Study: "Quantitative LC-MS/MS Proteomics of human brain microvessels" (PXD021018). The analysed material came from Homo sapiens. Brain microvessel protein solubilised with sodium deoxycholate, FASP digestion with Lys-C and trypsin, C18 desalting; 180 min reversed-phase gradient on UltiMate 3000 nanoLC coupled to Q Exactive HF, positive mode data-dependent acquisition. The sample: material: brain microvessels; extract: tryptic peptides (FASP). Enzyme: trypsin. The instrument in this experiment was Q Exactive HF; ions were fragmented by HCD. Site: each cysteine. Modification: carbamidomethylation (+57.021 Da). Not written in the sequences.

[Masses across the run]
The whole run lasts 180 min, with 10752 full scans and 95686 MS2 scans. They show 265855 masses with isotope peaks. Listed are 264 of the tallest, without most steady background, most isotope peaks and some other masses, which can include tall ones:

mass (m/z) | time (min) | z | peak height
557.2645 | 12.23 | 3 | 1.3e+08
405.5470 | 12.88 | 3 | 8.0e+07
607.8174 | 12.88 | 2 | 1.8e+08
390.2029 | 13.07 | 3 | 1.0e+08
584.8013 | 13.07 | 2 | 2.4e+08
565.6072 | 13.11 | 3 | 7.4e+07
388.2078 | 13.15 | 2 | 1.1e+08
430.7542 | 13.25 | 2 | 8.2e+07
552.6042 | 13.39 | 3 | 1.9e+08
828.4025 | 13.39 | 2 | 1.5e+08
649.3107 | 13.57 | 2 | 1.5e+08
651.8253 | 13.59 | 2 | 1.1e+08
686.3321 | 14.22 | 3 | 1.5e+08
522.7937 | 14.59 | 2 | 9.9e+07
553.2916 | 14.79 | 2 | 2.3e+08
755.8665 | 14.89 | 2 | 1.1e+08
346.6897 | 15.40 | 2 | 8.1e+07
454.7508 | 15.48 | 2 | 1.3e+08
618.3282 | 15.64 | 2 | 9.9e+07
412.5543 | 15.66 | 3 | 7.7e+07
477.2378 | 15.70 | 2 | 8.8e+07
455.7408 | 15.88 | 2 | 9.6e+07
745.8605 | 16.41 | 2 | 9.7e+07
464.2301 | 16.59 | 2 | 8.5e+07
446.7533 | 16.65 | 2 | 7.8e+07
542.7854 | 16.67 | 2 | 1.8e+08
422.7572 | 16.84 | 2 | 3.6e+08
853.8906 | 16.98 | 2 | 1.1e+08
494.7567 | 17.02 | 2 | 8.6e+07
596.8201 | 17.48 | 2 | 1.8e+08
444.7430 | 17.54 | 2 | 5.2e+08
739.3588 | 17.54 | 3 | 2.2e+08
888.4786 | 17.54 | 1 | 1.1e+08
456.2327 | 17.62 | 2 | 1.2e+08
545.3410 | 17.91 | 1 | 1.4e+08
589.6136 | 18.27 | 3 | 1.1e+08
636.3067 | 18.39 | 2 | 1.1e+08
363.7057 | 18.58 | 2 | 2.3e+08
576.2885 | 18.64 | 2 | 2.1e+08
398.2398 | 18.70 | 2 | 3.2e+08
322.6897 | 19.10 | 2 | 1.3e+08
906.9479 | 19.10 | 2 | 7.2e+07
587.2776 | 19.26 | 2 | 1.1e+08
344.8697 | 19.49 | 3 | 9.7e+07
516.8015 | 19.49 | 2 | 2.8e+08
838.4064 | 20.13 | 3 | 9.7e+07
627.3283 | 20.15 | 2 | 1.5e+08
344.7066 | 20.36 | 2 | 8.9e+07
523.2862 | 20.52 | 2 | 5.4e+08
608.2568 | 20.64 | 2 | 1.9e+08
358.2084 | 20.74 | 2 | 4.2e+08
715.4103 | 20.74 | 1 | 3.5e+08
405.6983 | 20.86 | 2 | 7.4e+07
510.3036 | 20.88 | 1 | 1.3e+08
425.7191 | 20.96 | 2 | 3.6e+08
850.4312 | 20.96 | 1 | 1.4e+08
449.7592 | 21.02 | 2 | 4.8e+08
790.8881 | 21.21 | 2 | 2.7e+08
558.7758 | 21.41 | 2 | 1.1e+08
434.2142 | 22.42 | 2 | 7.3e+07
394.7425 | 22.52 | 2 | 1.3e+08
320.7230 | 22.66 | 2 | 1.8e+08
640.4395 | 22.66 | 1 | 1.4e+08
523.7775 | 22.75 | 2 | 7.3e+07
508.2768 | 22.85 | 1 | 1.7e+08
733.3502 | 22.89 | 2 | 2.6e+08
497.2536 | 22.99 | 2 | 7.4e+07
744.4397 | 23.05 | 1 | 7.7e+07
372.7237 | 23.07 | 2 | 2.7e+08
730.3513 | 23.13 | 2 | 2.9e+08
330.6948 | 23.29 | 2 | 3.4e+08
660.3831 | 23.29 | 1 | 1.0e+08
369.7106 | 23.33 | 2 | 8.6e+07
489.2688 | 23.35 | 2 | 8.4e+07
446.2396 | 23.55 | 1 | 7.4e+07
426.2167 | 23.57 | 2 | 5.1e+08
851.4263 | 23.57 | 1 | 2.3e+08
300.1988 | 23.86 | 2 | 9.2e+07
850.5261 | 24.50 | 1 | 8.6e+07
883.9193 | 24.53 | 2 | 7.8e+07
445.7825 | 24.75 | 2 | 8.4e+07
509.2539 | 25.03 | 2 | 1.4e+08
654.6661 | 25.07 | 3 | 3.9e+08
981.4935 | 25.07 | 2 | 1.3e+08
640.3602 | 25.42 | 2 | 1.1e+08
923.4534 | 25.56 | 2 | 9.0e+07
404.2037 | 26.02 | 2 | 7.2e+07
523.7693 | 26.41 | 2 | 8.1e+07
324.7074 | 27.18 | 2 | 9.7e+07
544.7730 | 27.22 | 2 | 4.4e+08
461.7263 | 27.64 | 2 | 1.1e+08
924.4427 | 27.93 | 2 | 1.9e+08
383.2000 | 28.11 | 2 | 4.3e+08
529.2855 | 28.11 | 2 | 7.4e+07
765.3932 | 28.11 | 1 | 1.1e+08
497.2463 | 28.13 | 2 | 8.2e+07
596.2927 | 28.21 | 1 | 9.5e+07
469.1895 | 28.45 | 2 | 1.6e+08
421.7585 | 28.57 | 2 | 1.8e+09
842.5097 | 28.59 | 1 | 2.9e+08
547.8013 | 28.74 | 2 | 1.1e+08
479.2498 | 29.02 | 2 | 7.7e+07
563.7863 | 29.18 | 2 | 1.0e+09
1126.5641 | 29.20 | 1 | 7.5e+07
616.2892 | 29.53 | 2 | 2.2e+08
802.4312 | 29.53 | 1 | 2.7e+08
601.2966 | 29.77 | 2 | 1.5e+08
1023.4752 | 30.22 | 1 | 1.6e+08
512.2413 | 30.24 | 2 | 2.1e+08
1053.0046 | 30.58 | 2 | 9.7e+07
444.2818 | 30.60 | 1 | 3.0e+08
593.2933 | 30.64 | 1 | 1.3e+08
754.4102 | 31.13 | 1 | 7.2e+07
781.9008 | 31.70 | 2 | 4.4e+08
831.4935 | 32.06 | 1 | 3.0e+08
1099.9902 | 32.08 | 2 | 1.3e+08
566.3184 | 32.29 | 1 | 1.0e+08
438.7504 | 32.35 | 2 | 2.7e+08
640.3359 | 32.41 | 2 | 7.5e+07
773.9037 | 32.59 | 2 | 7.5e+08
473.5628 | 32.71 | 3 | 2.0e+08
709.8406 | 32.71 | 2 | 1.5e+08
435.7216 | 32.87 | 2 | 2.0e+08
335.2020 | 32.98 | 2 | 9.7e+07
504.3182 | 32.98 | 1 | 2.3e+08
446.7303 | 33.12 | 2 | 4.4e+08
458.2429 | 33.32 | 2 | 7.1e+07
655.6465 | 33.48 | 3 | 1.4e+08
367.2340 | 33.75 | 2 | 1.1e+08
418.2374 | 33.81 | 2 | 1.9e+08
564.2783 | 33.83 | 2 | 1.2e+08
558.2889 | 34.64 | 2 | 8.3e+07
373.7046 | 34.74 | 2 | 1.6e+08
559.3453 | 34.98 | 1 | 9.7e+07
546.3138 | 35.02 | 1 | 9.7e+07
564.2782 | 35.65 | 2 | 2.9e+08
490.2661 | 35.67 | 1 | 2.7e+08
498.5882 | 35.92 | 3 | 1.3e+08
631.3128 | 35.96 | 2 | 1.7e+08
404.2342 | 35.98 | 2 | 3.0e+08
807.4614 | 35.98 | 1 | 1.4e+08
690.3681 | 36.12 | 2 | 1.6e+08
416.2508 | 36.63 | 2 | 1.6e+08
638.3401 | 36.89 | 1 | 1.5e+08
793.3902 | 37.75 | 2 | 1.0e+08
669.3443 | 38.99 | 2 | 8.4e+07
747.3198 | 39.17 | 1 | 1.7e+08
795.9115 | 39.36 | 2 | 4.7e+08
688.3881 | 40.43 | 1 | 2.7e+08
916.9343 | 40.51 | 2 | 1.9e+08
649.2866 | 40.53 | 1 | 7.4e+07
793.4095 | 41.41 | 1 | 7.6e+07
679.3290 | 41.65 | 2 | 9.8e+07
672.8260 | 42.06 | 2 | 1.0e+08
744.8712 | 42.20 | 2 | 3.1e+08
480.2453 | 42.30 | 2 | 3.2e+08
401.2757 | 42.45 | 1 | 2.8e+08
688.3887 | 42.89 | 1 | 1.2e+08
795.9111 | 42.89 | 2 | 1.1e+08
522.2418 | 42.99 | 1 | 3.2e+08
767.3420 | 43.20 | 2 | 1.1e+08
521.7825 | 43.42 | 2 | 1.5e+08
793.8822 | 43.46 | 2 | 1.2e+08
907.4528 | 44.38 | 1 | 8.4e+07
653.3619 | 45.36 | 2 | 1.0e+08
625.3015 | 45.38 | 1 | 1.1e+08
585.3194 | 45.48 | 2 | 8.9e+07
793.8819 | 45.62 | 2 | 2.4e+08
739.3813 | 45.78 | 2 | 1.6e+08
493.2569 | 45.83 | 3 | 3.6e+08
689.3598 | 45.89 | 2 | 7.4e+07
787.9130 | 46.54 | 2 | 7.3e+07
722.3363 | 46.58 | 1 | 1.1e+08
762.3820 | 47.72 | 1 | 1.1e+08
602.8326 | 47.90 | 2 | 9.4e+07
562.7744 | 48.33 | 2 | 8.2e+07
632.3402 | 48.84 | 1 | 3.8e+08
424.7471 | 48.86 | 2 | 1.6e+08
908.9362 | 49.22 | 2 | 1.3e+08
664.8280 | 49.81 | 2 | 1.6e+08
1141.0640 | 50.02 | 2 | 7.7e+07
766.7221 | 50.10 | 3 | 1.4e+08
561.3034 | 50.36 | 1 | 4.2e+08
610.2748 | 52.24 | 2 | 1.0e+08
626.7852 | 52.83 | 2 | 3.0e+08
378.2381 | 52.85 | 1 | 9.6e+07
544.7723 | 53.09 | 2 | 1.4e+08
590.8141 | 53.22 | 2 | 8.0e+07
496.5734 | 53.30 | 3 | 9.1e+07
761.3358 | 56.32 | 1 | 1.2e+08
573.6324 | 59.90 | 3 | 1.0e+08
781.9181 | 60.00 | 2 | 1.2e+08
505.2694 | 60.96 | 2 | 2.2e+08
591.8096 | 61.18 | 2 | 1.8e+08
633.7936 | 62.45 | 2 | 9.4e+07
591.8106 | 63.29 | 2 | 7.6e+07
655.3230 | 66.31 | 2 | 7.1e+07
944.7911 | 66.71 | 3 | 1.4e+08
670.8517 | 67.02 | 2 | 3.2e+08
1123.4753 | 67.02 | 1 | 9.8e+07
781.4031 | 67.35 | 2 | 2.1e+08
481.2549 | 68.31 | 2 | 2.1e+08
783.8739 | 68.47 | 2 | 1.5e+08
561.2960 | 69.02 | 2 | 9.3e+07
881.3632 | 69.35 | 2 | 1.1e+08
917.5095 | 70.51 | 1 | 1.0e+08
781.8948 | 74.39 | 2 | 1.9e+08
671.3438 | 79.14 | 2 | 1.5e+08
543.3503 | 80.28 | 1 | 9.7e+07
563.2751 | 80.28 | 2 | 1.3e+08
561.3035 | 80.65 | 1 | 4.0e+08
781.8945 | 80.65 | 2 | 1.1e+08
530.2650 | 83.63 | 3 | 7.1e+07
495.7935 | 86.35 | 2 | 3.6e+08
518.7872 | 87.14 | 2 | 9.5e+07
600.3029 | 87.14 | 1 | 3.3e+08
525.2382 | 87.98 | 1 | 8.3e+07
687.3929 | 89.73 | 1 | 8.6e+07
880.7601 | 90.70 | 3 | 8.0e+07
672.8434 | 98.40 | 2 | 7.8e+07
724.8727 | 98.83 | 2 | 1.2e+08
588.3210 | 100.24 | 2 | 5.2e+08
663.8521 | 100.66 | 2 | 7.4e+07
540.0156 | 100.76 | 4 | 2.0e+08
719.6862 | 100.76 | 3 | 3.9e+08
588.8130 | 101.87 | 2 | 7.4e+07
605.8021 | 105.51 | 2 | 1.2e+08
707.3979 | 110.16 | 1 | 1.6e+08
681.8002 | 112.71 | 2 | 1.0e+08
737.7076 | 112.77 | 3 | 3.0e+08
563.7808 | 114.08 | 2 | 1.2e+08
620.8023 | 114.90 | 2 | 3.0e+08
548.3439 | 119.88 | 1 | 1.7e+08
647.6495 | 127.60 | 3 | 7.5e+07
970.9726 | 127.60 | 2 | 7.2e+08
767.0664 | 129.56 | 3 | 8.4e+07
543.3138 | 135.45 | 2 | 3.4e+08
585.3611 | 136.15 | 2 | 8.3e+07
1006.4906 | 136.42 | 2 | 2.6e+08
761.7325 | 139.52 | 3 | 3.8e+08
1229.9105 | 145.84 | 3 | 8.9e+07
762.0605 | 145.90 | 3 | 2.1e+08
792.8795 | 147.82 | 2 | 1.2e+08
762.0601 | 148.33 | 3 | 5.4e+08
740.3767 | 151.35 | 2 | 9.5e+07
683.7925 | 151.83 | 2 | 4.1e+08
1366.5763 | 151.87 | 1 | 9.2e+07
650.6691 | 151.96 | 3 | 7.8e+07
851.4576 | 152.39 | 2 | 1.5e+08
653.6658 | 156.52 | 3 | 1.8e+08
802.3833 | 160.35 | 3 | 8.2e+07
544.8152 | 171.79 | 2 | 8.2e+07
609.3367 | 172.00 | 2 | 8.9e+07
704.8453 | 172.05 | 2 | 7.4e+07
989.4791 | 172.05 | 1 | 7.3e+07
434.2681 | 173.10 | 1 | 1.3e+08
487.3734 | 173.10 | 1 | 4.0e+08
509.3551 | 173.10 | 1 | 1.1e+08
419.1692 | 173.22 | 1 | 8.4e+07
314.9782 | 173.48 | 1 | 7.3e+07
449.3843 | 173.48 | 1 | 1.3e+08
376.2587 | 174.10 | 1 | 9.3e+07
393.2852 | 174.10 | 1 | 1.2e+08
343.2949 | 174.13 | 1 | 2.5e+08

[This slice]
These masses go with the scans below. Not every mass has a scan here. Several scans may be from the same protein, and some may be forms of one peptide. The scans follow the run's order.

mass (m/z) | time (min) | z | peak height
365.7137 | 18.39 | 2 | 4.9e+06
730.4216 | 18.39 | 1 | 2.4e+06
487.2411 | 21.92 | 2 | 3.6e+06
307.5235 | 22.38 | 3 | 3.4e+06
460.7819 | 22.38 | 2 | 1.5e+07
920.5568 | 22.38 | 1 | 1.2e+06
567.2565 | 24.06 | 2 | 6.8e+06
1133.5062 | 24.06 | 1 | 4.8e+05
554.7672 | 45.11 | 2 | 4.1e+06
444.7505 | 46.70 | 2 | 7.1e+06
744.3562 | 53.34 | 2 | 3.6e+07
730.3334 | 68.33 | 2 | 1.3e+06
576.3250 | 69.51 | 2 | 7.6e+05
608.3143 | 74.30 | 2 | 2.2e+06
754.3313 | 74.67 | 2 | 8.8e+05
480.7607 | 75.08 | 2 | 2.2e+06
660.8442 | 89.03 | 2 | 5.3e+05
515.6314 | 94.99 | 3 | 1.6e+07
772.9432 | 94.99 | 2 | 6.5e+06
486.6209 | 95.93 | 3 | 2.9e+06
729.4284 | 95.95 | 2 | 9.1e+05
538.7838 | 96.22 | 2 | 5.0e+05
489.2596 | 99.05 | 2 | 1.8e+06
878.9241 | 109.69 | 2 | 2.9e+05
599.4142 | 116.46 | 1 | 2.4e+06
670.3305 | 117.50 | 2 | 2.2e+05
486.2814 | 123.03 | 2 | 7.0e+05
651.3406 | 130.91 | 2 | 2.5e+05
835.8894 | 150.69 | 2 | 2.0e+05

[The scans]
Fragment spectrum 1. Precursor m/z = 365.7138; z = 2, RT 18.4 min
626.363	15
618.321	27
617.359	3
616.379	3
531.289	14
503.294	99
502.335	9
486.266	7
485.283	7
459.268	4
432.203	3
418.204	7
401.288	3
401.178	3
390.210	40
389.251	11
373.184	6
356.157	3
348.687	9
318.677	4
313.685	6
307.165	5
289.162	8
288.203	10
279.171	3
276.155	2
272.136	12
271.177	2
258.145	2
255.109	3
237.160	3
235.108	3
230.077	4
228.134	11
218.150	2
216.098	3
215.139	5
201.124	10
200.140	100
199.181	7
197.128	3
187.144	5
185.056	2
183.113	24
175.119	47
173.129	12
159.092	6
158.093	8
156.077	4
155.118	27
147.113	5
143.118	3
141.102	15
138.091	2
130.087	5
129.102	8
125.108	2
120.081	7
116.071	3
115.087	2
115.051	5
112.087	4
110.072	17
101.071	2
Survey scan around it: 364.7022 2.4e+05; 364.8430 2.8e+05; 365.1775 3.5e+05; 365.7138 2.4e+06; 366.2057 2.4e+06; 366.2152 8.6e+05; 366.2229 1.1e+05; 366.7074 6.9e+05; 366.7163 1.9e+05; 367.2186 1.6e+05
Peak labels:
  175.119 y1+
  289.162 y3+
  390.210 y4+
  503.294 y5+
  616.379 y6+
  228.134 b2+
  158.093 y1-NH3+
  272.136 y3-NH3+
  373.184 y4-NH3+
  485.283 y5-H2O+
  486.266 y5-NH3+
  200.140 a2+
  115.051 internal GG
  187.144 internal LT-CO
  197.128 internal LT-H2O
  215.139 internal LT
  216.098 internal TGG
  112.087 Imm-R-NH3
Proposed peptide: NILTGGR - confident
From: Isoform 2 of Ras-related protein Rab-11B (RAB11B, Q15907-2)

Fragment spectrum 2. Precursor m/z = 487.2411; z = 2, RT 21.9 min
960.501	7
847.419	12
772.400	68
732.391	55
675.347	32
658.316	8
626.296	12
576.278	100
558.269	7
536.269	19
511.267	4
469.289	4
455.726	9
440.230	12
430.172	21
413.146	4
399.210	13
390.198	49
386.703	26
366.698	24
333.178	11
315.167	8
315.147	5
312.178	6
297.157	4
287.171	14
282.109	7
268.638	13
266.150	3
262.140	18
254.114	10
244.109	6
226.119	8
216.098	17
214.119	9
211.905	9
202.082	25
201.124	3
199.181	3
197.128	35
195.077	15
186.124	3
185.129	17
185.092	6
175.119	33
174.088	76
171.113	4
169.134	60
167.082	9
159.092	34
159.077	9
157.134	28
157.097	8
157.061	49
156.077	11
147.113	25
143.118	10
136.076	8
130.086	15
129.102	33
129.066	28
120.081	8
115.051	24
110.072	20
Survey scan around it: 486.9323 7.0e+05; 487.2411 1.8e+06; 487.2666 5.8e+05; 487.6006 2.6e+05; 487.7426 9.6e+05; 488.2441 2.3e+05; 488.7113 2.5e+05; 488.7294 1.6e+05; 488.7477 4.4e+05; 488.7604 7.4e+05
Peak labels:
  147.113 y1+
  262.140 y2+
  333.178 y3+
  390.198 y4+
  576.278 y5+
  675.347 y6+
  772.400 y7+
  386.703 y7++
  202.082 b2+
  129.102 y1-H2O+
  130.086 y1-NH3+
  315.167 y3-H2O+
  558.269 y5-H2O+
  658.316 y6-NH3+
  282.109 b3-NH3+
  174.088 a2+
  129.066 internal GA
  157.097 internal SP-CO
  167.082 internal SP-H2O
  169.134 internal PV-CO
  185.092 internal SP
  197.128 internal PV
  244.109 internal WG
  315.147 internal WGA
  430.172 internal WGAD
  440.230 internal PVWG
  511.267 internal PVWGA
  626.296 internal PVWGAD
  159.092 Imm-W
Proposed peptide: NSPVWGADK - confident
From: Core histone macro-H2A.1 (MACROH2A1, O75367)

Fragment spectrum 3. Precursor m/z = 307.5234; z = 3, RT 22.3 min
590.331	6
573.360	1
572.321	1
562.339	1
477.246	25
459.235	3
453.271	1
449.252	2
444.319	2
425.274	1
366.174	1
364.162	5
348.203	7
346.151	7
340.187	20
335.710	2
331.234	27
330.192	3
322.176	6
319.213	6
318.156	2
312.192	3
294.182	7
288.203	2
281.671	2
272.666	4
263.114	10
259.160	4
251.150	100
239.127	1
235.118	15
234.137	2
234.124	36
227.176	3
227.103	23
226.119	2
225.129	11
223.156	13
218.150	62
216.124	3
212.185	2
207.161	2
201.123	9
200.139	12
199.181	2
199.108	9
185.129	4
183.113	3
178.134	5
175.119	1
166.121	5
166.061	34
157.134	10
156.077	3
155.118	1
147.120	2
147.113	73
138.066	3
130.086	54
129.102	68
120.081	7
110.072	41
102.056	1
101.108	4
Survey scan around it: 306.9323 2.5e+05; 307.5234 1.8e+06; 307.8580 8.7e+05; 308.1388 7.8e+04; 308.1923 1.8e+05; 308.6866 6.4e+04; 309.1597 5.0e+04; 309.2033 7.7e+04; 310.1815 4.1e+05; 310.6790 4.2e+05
Peak labels:
  147.113 y1+
  218.150 y2+
  331.234 y3+
  166.121 y3++
  444.319 y4+
  573.360 y5+
  335.710 y6++
  251.150 b2+
  348.203 b3+
  477.246 b4+
  239.127 b4++
  590.331 b5+
  129.102 y1-H2O+
  130.086 y1-NH3+
  200.139 y2-H2O+
  201.123 y2-NH3+
  330.192 b3-H2O+
  459.235 b4-H2O+
  572.321 b5-H2O+
  223.156 a2+
  449.252 a4+
  562.339 a5+
  157.134 internal LA-CO
  185.129 internal LA
  199.108 internal PE-CO
  199.181 internal LL-CO
  227.103 internal PE
  227.176 internal LL
  235.118 internal HP
  322.176 internal PEL-H2O
  340.187 internal PEL
  346.151 internal HPE-H2O
  364.162 internal HPE
  453.271 internal PELL
  101.108 Imm-K
  102.056 Imm-E
  110.072 Imm-H
Proposed peptide: IHPELLAK - confident
From: Core histone macro-H2A.1 (MACROH2A1, O75367) (or a close relative)

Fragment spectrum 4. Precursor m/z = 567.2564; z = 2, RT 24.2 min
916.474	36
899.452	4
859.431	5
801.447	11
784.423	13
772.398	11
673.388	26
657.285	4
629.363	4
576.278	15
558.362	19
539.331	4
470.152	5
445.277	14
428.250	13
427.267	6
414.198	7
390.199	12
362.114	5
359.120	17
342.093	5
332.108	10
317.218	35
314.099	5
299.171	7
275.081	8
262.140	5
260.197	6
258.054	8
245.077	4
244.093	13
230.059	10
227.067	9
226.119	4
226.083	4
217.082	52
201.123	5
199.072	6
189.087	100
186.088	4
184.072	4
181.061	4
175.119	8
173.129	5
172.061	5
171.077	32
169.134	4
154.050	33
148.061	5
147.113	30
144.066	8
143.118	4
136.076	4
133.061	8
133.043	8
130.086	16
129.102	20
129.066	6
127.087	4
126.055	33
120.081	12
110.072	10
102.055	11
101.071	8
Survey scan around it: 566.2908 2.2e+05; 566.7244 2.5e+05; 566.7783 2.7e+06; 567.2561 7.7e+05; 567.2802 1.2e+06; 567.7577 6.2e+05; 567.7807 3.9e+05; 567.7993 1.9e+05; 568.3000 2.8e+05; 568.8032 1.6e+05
Relative to scan 2, the neutral mass is about 160.03 Da heavier. The peaks in common include scan 2's y1+, y2+, y4+, y5+ and y7+. Shifted by that mass: that scan's b2+ to 362.114 (b3+ here).
Peak labels:
  147.113 y1+
  262.140 y2+
  390.199 y4+
  576.278 y5+
  772.398 y7+
  859.431 y8+
  275.081 b2+
  362.114 b3+
  129.102 y1-H2O+
  130.086 y1-NH3+
  258.054 b2-NH3+
  133.043 a1+
Proposed peptide: CNSPVWGADK - confident
From: Core histone macro-H2A.1 (MACROH2A1, O75367)

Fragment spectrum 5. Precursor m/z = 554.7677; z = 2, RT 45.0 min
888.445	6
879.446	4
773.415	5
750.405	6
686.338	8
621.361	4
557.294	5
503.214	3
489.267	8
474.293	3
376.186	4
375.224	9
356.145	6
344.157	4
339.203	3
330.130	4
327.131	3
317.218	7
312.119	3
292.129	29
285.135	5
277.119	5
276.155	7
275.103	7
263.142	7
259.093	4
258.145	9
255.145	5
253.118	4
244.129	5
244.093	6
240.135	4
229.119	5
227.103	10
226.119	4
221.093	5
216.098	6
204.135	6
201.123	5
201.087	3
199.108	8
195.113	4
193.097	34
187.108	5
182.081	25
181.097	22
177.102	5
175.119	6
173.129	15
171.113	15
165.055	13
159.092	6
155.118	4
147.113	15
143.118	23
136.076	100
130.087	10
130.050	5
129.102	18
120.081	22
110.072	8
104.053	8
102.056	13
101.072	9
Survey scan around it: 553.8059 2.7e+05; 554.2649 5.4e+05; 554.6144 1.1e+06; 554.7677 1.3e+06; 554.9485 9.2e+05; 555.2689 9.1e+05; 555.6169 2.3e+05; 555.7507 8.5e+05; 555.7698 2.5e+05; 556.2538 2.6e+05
Peak labels:
  147.113 y1+
  204.135 y2+
  317.218 y3+
  489.267 y5+
  773.415 y8+
  888.445 y9+
  221.093 b2+
  129.102 y1-H2O+
  130.087 y1-NH3+
  187.108 y2-NH3+
  193.097 a2+
  136.076 Imm-Y
Proposed peptide: GYDGNLGDLGK - fairly confident
From: Guanine nucleotide exchange factor DBS (MCF2L, O15068)

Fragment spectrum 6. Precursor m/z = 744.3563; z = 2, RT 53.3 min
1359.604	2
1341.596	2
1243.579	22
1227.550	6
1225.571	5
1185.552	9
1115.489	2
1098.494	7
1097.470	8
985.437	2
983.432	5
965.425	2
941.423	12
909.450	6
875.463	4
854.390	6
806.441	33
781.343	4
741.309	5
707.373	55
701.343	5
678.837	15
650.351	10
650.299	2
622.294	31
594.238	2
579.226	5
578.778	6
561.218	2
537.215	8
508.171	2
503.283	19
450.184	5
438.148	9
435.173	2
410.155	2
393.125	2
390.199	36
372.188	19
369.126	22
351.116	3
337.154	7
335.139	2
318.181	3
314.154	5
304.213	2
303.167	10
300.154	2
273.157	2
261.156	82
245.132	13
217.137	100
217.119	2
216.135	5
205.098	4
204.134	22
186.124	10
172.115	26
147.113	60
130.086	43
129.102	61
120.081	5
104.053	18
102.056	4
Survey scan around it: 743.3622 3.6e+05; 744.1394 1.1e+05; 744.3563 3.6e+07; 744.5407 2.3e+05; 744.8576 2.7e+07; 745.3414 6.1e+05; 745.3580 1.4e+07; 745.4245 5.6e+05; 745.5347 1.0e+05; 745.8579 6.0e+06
Peak labels: -
Proposed peptide: unassigned

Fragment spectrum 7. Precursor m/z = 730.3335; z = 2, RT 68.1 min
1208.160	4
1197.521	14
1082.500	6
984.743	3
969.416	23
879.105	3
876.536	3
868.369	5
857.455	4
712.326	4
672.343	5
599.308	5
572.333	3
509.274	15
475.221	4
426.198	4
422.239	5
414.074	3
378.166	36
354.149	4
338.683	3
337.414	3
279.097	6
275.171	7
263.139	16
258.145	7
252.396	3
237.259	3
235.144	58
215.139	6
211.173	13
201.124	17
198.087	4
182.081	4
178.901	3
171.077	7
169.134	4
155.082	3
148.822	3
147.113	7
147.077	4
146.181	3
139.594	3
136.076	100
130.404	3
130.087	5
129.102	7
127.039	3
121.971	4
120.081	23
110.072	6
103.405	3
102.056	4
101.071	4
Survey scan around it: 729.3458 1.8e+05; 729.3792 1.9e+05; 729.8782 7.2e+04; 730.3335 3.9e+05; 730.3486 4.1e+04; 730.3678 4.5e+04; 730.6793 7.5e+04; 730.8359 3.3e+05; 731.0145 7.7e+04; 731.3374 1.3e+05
Peak labels:
  147.113 y1+
  275.171 y2+
  422.239 y3+
  509.274 y4+
  868.369 y7+
  969.416 y8+
  1082.500 y9+
  1197.521 y10+
  263.139 b2+
  378.166 b3+
  129.102 y1-H2O+
  130.087 y1-NH3+
  258.145 y2-NH3+
  235.144 a2+
  215.139 internal IT
  279.097 internal YD
  101.071 Imm-Q
  102.056 Imm-E
  120.081 Imm-F
  136.076 Imm-Y
Proposed peptide: VYDITDEDSFQK - confident
From: Ras-related protein Rab-21 (RAB21, Q9UL25)

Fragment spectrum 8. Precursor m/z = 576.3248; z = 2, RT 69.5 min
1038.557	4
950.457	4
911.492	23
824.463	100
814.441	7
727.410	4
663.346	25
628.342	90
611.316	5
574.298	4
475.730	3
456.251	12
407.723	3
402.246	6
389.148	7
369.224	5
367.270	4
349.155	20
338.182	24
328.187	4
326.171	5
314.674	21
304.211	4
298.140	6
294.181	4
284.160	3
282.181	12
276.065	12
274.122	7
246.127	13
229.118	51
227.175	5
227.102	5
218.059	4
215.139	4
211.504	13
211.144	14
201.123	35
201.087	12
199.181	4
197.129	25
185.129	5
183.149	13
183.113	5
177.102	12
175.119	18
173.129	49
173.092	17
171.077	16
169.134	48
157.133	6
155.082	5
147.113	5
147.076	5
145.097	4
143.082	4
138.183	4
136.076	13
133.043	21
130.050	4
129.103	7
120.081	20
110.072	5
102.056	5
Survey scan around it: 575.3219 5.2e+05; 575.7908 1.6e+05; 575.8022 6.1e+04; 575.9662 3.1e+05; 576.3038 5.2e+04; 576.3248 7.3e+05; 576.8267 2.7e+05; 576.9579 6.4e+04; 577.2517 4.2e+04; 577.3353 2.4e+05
Peak labels:
  175.119 y1+
  402.246 y3+
  628.342 y5+
  314.674 y5++
  727.410 y6+
  824.463 y7+
  1038.557 y9+
  229.118 b2+
  328.187 b3+
  611.316 y5-NH3+
  201.123 a2+
  294.181 internal PVP
  326.171 internal VPE
  102.056 Imm-E
Proposed peptide: IDVPVPEVQR - confident
From: NADH dehydrogenase [ubiquinone] 1 alpha subcomplex subunit 10, mitochondrial (NDUFA10, O95299)

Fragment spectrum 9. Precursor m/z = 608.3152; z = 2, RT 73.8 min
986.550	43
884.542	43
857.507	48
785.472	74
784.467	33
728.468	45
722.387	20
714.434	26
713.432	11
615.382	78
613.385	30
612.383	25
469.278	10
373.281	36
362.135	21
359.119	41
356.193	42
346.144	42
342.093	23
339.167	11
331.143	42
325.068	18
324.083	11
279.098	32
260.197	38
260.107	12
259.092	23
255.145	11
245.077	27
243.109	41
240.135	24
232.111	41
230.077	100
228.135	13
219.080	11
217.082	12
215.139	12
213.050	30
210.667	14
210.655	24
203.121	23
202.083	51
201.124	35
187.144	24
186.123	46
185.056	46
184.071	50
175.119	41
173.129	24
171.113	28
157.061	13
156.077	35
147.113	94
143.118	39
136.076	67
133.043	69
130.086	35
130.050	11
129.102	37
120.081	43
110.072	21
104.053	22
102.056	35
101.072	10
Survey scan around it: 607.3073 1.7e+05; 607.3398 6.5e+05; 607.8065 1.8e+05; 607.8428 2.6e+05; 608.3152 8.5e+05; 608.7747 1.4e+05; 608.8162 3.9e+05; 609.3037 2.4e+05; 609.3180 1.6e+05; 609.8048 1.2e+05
Peak labels:
  147.113 y1+
  260.197 y2+
  373.281 y3+
  615.382 y5+
  728.468 y6+
  857.507 y7+
  986.550 y8+
  230.077 b2+
  359.119 b3+
  129.102 y1-H2O+
  130.086 y1-NH3+
  213.050 b2-NH3+
  342.093 b3-NH3+
  202.083 a2+
  356.193 internal LNQ
  469.278 internal LNQL
  101.072 Imm-Q
  102.056 Imm-E
Proposed peptide: NDEELNQLLK - confident
From: Core histone macro-H2A.1 (MACROH2A1, O75367) (or a close relative)

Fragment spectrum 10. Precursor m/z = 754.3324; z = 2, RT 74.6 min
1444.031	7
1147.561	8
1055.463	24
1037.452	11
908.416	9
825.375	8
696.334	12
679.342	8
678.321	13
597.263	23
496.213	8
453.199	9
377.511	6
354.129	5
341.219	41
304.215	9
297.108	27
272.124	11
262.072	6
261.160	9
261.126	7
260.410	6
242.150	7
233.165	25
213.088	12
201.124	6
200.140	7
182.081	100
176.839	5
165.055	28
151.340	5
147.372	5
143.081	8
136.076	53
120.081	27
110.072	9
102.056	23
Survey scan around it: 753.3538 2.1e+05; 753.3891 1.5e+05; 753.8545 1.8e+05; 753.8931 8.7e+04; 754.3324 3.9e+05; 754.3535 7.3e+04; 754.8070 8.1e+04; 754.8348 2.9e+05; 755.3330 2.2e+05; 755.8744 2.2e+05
Peak labels:
  182.081 y1+
  297.108 y2+
  354.129 y3+
  453.199 y4+
  496.213 b5+
  597.263 b6+
  696.334 b7+
  825.375 b8+
  1055.463 b10+
  678.321 b7-H2O+
  908.416 b9-H2O+
  1037.452 b10-H2O+
  201.124 internal TV
  272.124 internal DGV
  102.056 Imm-E
  110.072 Imm-H
  136.076 Imm-Y
Proposed peptide: SDGVHTVETEVGDY - confident
From: Transmembrane emp24 domain-containing protein 5 (TMED5, Q9Y3A6)

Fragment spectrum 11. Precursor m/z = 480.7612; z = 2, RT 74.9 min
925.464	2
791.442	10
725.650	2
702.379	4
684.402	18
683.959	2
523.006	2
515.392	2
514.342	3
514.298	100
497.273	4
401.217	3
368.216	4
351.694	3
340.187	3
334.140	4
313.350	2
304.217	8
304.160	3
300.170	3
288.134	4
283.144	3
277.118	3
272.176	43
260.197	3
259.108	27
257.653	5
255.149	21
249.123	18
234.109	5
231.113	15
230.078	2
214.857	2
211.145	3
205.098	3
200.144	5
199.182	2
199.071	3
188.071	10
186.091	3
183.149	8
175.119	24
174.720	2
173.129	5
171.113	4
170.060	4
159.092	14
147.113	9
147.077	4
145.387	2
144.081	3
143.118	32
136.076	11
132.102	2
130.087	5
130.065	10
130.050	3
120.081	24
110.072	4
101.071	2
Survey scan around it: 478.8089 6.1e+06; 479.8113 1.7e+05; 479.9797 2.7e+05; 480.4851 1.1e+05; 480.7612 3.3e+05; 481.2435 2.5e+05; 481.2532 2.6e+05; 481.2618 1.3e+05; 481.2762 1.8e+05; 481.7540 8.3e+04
Peak labels:
  175.119 y1+
  304.160 y2+
  514.298 y4+
  257.653 y4++
  684.402 y6+
  277.118 b2+
  334.140 b3+
  497.273 y4-NH3+
  259.108 b2-H2O+
  249.123 a2+
  143.118 internal GI-CO
  171.113 internal GI
  183.149 internal IP-CO
  205.098 internal FG
  211.145 internal IP
  340.187 internal PIE
  120.081 Imm-F
Proposed peptide: EFGIPIER - fairly confident
From: Alanine--tRNA ligase, cytoplasmic (AARS1, P49588)

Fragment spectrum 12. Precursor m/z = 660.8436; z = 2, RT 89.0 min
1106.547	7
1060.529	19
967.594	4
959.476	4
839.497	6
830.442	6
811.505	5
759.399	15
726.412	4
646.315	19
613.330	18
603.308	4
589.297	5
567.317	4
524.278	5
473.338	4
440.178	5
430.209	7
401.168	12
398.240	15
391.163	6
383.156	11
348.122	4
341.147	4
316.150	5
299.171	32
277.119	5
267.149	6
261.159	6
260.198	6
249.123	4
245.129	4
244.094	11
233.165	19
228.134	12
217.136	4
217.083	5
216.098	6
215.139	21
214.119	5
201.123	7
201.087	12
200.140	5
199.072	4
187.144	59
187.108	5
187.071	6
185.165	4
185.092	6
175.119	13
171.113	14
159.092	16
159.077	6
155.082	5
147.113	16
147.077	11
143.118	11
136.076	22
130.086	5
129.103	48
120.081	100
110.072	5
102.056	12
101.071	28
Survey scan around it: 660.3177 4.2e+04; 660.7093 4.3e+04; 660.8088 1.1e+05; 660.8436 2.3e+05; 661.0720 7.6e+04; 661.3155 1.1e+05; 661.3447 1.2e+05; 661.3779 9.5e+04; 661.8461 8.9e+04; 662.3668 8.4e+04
Peak labels:
  147.113 y1+
  260.198 y2+
  603.308 y5+
  830.442 y7+
  959.476 y8+
  1106.547 y9+
  215.139 b2+
  129.103 y1-H2O+
  130.086 y1-NH3+
  187.144 a2+
  391.163 internal FEN
  102.056 Imm-E
  120.081 Imm-F
Proposed peptide: TLFENINDNIK - fairly confident
From: Armadillo repeat-containing X-linked protein 1 (ARMCX1, Q9P291)

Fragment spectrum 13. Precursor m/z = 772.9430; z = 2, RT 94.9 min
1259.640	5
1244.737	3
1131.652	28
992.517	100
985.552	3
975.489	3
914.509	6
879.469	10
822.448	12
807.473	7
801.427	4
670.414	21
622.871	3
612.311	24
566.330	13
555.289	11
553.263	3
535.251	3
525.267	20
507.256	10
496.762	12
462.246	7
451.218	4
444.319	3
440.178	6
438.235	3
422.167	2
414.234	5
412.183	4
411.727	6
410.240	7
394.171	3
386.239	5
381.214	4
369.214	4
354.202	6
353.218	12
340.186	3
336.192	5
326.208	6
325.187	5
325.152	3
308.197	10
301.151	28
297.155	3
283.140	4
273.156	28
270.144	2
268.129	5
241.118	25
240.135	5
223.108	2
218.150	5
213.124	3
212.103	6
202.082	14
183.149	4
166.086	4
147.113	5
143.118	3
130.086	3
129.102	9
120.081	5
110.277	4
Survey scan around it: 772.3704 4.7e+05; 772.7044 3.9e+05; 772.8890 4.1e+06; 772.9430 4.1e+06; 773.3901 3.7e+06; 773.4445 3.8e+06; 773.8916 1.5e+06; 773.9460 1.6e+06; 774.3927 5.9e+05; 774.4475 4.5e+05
Compared with scan 3, the neutral mass is about 624.32 Da heavier. Shared peaks include that scan's y1+, y2+ and y4+.
Peak labels:
  147.113 y1+
  218.150 y2+
  444.319 y4+
  670.414 y6+
  807.473 y7+
  1131.652 y10+
  566.330 y10++
  1244.737 y11+
  622.871 y11++
  202.082 b3+
  301.151 b4+
  414.234 b5+
  129.102 y1-H2O+
  130.086 y1-NH3+
  283.140 b4-H2O+
  273.156 a4+
  386.239 a5+
  325.187 internal LPN
  340.186 internal PEL
  462.246 internal PNIH
Proposed peptide: SGGVLPNIHPELLAK - confident
From: Core histone macro-H2A.1 (MACROH2A1, O75367)

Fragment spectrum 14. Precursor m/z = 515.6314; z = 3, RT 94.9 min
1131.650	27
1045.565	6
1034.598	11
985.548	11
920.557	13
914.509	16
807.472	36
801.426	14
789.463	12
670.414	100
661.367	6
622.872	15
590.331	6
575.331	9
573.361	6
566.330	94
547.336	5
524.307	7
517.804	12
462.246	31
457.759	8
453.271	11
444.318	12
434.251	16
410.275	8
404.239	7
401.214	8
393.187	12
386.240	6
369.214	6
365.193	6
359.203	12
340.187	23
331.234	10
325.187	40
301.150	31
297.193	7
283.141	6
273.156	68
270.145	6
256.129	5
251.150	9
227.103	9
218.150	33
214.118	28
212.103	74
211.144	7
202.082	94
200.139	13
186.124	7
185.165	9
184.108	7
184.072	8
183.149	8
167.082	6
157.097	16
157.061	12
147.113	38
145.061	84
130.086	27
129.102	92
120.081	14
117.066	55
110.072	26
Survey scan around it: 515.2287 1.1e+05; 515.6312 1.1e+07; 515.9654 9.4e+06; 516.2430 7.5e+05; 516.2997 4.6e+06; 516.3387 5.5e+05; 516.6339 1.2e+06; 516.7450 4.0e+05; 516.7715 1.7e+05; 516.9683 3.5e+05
Same neutral mass as scan 13, in a different charge state and at about the same time. Shared peaks include scan 13's y1+, y2+, y4+, y6+, y7+, y10+, y10++ and y11++.
Peak labels:
  147.113 y1+
  218.150 y2+
  331.234 y3+
  444.318 y4+
  573.361 y5+
  670.414 y6+
  807.472 y7+
  404.239 y7++
  920.557 y8+
  1034.598 y9+
  517.804 y9++
  1131.650 y10+
  566.330 y10++
  622.872 y11++
  145.061 b2+
  202.082 b3+
  301.150 b4+
  129.102 y1-H2O+
  130.086 y1-NH3+
  200.139 y2-H2O+
  789.463 y7-H2O+
  184.072 b3-H2O+
  283.141 b4-H2O+
  117.066 a2+
  273.156 a4+
  157.097 internal GV
  183.149 internal LP-CO
  184.108 internal PN-CO
  211.144 internal LP
  212.103 internal PN
  214.118 internal GGV
  227.103 internal PE
  251.150 internal IH
  325.187 internal LPN
  340.187 internal PEL
  365.193 internal NIH
  453.271 internal PELL
  462.246 internal PNIH
  524.307 internal PELLA
  110.072 Imm-H
Proposed peptide: SGGVLPNIHPELLAK - confident
From: Core histone macro-H2A.1 (MACROH2A1, O75367)

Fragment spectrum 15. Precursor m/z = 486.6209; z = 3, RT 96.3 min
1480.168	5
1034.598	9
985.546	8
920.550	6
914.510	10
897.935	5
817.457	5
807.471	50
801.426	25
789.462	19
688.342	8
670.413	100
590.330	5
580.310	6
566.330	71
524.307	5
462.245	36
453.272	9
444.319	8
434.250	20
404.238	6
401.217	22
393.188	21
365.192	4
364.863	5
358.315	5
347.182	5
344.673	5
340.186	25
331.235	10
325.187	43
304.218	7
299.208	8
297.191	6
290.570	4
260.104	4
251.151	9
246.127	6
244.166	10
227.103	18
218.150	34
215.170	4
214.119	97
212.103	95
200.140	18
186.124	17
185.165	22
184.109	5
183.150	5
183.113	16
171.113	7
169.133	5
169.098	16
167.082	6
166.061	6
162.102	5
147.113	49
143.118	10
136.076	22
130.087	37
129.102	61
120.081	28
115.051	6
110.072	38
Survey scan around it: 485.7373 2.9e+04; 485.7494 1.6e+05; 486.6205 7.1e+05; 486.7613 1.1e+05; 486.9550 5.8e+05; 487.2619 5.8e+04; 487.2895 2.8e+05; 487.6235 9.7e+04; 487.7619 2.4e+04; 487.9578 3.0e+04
Compared with scan 13, the neutral mass is about 87.03 Da lighter. The peaks in common include scan 13's y1+, y2+, y4+, y6+, y7+ and y10++. Shifted by that mass: that scan's b3+ to 115.051 (b2+ here), b4+ to 214.119 (b3+ here).
Peak labels:
  147.113 y1+
  218.150 y2+
  331.235 y3+
  444.319 y4+
  670.413 y6+
  807.471 y7+
  404.238 y7++
  920.550 y8+
  1034.598 y9+
  566.330 y10++
  115.051 b2+
  214.119 b3+
  129.102 y1-H2O+
  130.087 y1-NH3+
  200.140 y2-H2O+
  789.462 y7-H2O+
  434.250 b9-H2O++
  186.124 a3+
  184.109 internal PN-CO
  212.103 internal PN
  227.103 internal PE
  251.151 internal IH
  325.187 internal LPN
  340.186 internal PEL
  365.192 internal NIH
  453.272 internal PELL
  462.245 internal PNIH
  524.307 internal PELLA
  688.342 internal PNIHPE
  110.072 Imm-H
Proposed peptide: GGVLPNIHPELLAK - confident
From: Core histone macro-H2A.1 (MACROH2A1, O75367)

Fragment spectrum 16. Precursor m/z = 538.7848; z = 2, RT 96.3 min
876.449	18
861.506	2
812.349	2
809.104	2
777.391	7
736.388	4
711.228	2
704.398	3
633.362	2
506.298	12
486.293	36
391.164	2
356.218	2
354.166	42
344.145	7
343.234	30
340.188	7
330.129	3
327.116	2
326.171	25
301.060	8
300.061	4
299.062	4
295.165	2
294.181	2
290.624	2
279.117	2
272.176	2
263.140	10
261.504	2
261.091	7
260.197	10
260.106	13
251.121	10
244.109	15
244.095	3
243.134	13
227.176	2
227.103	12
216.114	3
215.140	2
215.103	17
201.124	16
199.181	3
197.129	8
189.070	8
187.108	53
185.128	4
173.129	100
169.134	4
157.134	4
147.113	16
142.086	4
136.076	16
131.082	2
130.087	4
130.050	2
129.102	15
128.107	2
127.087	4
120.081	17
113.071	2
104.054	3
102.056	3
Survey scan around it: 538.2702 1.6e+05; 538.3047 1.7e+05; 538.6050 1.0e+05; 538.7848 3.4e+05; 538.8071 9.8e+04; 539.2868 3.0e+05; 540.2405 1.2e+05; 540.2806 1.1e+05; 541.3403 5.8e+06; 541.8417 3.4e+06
Peak labels:
  147.113 y1+
  260.197 y2+
  486.293 y4+
  633.362 y5+
  704.398 y6+
  876.449 y8+
  201.124 b2+
  129.102 y1-H2O+
  130.087 y1-NH3+
  173.129 a2+
  244.095 internal GDA
  340.188 internal PEL
  391.164 internal GDAF
  102.056 Imm-E
  120.081 Imm-F
Proposed peptide: SLGDAFPELK - confident
From: Alanine--tRNA ligase, cytoplasmic (AARS1, P49588)

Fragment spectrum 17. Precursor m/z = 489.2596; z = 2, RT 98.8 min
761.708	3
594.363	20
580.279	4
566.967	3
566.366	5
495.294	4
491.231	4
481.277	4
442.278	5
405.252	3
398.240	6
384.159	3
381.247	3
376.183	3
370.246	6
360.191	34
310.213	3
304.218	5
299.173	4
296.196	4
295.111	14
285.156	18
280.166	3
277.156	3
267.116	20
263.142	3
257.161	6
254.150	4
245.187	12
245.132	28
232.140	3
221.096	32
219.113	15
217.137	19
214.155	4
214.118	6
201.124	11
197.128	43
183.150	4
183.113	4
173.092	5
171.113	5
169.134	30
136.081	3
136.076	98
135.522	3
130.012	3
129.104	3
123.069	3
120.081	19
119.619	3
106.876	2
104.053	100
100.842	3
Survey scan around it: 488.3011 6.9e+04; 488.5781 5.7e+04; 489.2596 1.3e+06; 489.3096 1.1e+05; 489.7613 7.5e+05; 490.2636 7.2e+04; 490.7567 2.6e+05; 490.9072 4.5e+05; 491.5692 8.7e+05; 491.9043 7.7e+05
Peak labels:
  221.096 y2+
  384.159 y3+
  580.279 y5+
  171.113 b2+
  398.240 b5+
  495.294 b6+
  594.363 b7+
  370.246 a5+
  566.366 a7+
  169.134 internal PV-CO
  197.128 internal PV
  214.118 internal GVG
  263.142 internal VY
  267.116 internal YM-CO
  285.156 internal GVGA
  295.111 internal YM
  360.191 internal PVY
  491.231 internal PVYM
  104.053 Imm-M
  136.076 Imm-Y
Proposed peptide: IGVGAPVYMA - leaning
From: Core histone macro-H2A.1 (MACROH2A1, O75367), if the peptide is right

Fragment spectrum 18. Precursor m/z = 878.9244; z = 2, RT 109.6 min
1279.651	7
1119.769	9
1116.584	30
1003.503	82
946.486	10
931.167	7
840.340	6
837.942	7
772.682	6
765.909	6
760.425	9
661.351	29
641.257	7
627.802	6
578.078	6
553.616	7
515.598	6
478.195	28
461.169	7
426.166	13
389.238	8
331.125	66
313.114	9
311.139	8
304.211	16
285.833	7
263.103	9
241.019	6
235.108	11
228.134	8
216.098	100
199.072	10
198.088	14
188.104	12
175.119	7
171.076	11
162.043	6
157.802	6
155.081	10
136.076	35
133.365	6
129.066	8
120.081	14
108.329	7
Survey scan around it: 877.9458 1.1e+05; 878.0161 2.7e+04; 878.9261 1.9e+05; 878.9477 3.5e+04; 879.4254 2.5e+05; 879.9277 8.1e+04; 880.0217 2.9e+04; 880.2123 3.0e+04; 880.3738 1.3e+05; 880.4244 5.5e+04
Peak labels:
  389.238 y3+
  661.351 y6+
  760.425 y7+
  946.486 y9+
  1003.503 y10+
  1116.584 y11+
  1279.651 y12+
  216.098 b2+
  331.125 b3+
  478.195 b4+
  641.257 b5+
  198.088 b2-H2O+
  199.072 b2-NH3+
  313.114 b3-H2O+
  461.169 b4-NH3+
  188.104 a2+
  228.134 internal IGG
  235.108 internal DF-CO
  263.103 internal DF
  311.139 internal FY
  426.166 internal DFY
  120.081 Imm-F
  136.076 Imm-Y
Proposed peptide: NTDFYIGGEVGNTLEK - confident
From: Core histone macro-H2A.1 (MACROH2A1, O75367)

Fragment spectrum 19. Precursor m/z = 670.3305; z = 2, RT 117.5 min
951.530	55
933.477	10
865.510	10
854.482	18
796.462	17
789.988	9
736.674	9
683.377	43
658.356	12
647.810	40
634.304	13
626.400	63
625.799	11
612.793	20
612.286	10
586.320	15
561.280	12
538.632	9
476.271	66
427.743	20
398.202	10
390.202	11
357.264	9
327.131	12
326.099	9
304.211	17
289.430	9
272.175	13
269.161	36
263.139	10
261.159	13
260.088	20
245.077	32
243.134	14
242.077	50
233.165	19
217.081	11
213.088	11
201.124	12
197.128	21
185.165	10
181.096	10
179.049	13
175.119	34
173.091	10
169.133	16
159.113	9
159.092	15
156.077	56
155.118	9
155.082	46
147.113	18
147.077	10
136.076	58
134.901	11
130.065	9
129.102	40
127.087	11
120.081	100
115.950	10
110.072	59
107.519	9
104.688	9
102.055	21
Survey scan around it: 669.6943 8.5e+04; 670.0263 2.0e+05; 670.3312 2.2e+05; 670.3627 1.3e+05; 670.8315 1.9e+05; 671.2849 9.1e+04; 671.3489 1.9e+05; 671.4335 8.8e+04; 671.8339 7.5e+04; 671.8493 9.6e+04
Peak labels:
  156.077 y1+
  269.161 y2+
  398.202 y3+
  658.356 y5+
  854.482 y7+
  427.743 y7++
  951.530 y8+
  476.271 y8++
  260.088 b3+
  242.077 b3-H2O+
  390.202 internal FLE
  586.320 internal PVFLE
  683.377 internal PPVFLE
  102.055 Imm-E
  110.072 Imm-H
  120.081 Imm-F
Proposed peptide: GSDEPPVFLEIH - confident
From: Cytosol aminopeptidase (LAP3, P28838)

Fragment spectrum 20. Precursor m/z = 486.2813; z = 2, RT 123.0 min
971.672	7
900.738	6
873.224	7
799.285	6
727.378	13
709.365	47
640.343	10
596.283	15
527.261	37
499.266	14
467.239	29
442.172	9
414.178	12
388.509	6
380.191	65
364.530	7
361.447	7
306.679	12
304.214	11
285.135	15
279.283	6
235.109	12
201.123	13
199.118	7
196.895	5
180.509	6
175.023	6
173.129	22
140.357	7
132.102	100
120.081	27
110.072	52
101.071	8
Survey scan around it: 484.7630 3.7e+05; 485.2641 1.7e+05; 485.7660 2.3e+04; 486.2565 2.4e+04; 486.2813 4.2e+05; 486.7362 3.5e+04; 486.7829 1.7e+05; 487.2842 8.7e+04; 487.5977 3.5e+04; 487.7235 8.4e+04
Peak labels:
  132.102 y1+
  380.191 b3+
  527.261 b4+
  640.343 b5+
  727.378 b6+
  709.365 b6-H2O+
  499.266 a4+
  173.129 internal IS-CO
  201.123 internal IS
  285.135 internal HF
  414.178 internal EHF
  110.072 Imm-H
  120.081 Imm-F
Proposed peptide: IEHFISIL - confident
From: Volume-regulated anion channel subunit LRRC8C (LRRC8C, Q8TDW0) (or a close relative)

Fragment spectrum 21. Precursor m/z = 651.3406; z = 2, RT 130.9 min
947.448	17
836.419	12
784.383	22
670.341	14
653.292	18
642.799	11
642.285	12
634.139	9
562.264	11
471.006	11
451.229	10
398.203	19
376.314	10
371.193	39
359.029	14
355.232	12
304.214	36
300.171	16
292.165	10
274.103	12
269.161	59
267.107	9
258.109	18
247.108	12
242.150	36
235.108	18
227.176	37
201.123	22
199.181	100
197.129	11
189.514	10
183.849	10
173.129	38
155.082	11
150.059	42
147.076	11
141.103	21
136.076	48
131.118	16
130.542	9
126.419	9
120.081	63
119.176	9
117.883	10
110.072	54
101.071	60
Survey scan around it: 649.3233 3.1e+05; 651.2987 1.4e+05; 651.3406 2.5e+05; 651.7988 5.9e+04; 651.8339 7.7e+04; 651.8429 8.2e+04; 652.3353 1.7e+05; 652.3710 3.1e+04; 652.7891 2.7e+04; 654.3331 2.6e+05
Peak labels:
  269.161 y2+
  398.203 y3+
  784.383 y7+
  947.448 y8+
  227.176 b2+
  355.232 b3+
  199.181 a2+
  274.103 internal SDA
  451.229 internal ALEH
  101.071 Imm-Q
  110.072 Imm-H
  136.076 Imm-Y
Proposed peptide: LLQYSDALEHL - confident
From: NADH dehydrogenase [ubiquinone] 1 alpha subcomplex subunit 10, mitochondrial (NDUFA10, O95299)

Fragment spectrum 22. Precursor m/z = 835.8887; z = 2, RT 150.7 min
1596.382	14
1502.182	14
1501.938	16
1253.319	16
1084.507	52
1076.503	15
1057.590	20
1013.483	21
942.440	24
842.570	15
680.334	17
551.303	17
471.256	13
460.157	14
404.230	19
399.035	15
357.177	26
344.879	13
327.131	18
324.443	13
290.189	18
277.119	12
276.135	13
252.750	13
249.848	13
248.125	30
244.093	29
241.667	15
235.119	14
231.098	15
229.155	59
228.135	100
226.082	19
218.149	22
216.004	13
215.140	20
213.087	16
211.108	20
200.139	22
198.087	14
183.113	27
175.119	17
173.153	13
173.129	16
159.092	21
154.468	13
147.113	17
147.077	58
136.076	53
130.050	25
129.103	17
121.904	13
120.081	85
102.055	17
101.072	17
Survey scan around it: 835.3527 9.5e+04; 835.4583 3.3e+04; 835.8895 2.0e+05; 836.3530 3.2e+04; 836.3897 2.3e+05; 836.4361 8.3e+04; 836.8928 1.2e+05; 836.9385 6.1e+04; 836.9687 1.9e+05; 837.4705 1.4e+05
Peak labels:
  147.113 y1+
  218.149 y2+
  404.230 y3+
  551.303 y4+
  680.334 y5+
  942.440 y7+
  1013.483 y8+
  1084.507 y9+
  228.135 b2+
  357.177 b3+
  129.103 y1-H2O+
  211.108 b2-NH3+
  200.139 a2+
  102.055 Imm-E
  120.081 Imm-F
  159.092 Imm-W
Proposed peptide: LNETEAAFDEFWAK - confident
From: Guanine nucleotide exchange factor DBS (MCF2L, O15068)

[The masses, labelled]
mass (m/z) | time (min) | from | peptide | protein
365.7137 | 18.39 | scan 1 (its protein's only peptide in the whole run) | NILTGGR | RAB11B (rests on one peptide)
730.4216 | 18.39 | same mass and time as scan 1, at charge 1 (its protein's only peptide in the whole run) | NILTGGR | RAB11B (rests on one peptide)
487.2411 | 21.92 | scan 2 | NSPVWGADK | MACROH2A1
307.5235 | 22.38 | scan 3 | IHPELLAK | MACROH2A1 (or a close relative)
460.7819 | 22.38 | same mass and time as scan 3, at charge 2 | IHPELLAK | MACROH2A1 (or a close relative)
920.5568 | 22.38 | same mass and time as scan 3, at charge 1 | IHPELLAK | MACROH2A1 (or a close relative)
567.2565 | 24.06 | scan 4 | CNSPVWGADK | MACROH2A1
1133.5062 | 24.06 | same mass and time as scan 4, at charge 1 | CNSPVWGADK | MACROH2A1
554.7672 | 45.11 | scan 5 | GYDGNLGDLGK | MCF2L
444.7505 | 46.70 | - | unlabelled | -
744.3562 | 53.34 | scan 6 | unlabelled | -
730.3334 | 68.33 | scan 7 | VYDITDEDSFQK | RAB21
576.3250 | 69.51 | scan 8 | IDVPVPEVQR | NDUFA10
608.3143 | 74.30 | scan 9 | NDEELNQLLK | MACROH2A1 (or a close relative)
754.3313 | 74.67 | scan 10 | SDGVHTVETEVGDY | TMED5
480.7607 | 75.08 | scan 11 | EFGIPIER | AARS1
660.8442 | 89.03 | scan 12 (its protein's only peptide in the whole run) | TLFENINDNIK | ARMCX1 (rests on one peptide)
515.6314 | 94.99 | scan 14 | SGGVLPNIHPELLAK | MACROH2A1
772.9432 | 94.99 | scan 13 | SGGVLPNIHPELLAK | MACROH2A1
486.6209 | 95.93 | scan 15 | GGVLPNIHPELLAK | MACROH2A1
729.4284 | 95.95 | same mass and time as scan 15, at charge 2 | GGVLPNIHPELLAK | MACROH2A1
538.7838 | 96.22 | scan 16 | SLGDAFPELK | AARS1
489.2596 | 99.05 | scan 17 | IGVGAPVYMA (uncertain) | MACROH2A1, if the peptide is right
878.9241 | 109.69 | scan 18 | NTDFYIGGEVGNTLEK | MACROH2A1
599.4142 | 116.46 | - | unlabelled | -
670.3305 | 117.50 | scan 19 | GSDEPPVFLEIH | LAP3
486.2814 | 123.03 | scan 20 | IEHFISIL | LRRC8C (or a close relative)
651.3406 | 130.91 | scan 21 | LLQYSDALEHL | NDUFA10
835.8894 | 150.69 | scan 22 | LNETEAAFDEFWAK | MCF2L

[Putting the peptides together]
- Scans 2, 3, 4, 9, 13, 14, 15 and 18: 7 peptides of Core histone macro-H2A.1 (MACROH2A1, O75367). These scans cover residues 87-96, 102-116, 217-232 and 273-282 of its 369 residues. 2 of the peptides could also come from a close relative. Scan 17 may belong here too.
- Scans 5 and 22: 2 peptides of Guanine nucleotide exchange factor DBS (MCF2L, O15068). These scans cover residues 329-342 and 819-829 of its 1137 residues.
- Scans 8 and 21: 2 peptides of NADH dehydrogenase [ubiquinone] 1 alpha subcomplex subunit 10, mitochondrial (NDUFA10, O95299). These scans cover residues 140-150 and 207-216 of its 355 residues.
- Scans 11 and 16: 2 peptides of Alanine--tRNA ligase, cytoplasmic (AARS1, P49588). These scans cover residues 125-132 and 356-365 of its 968 residues.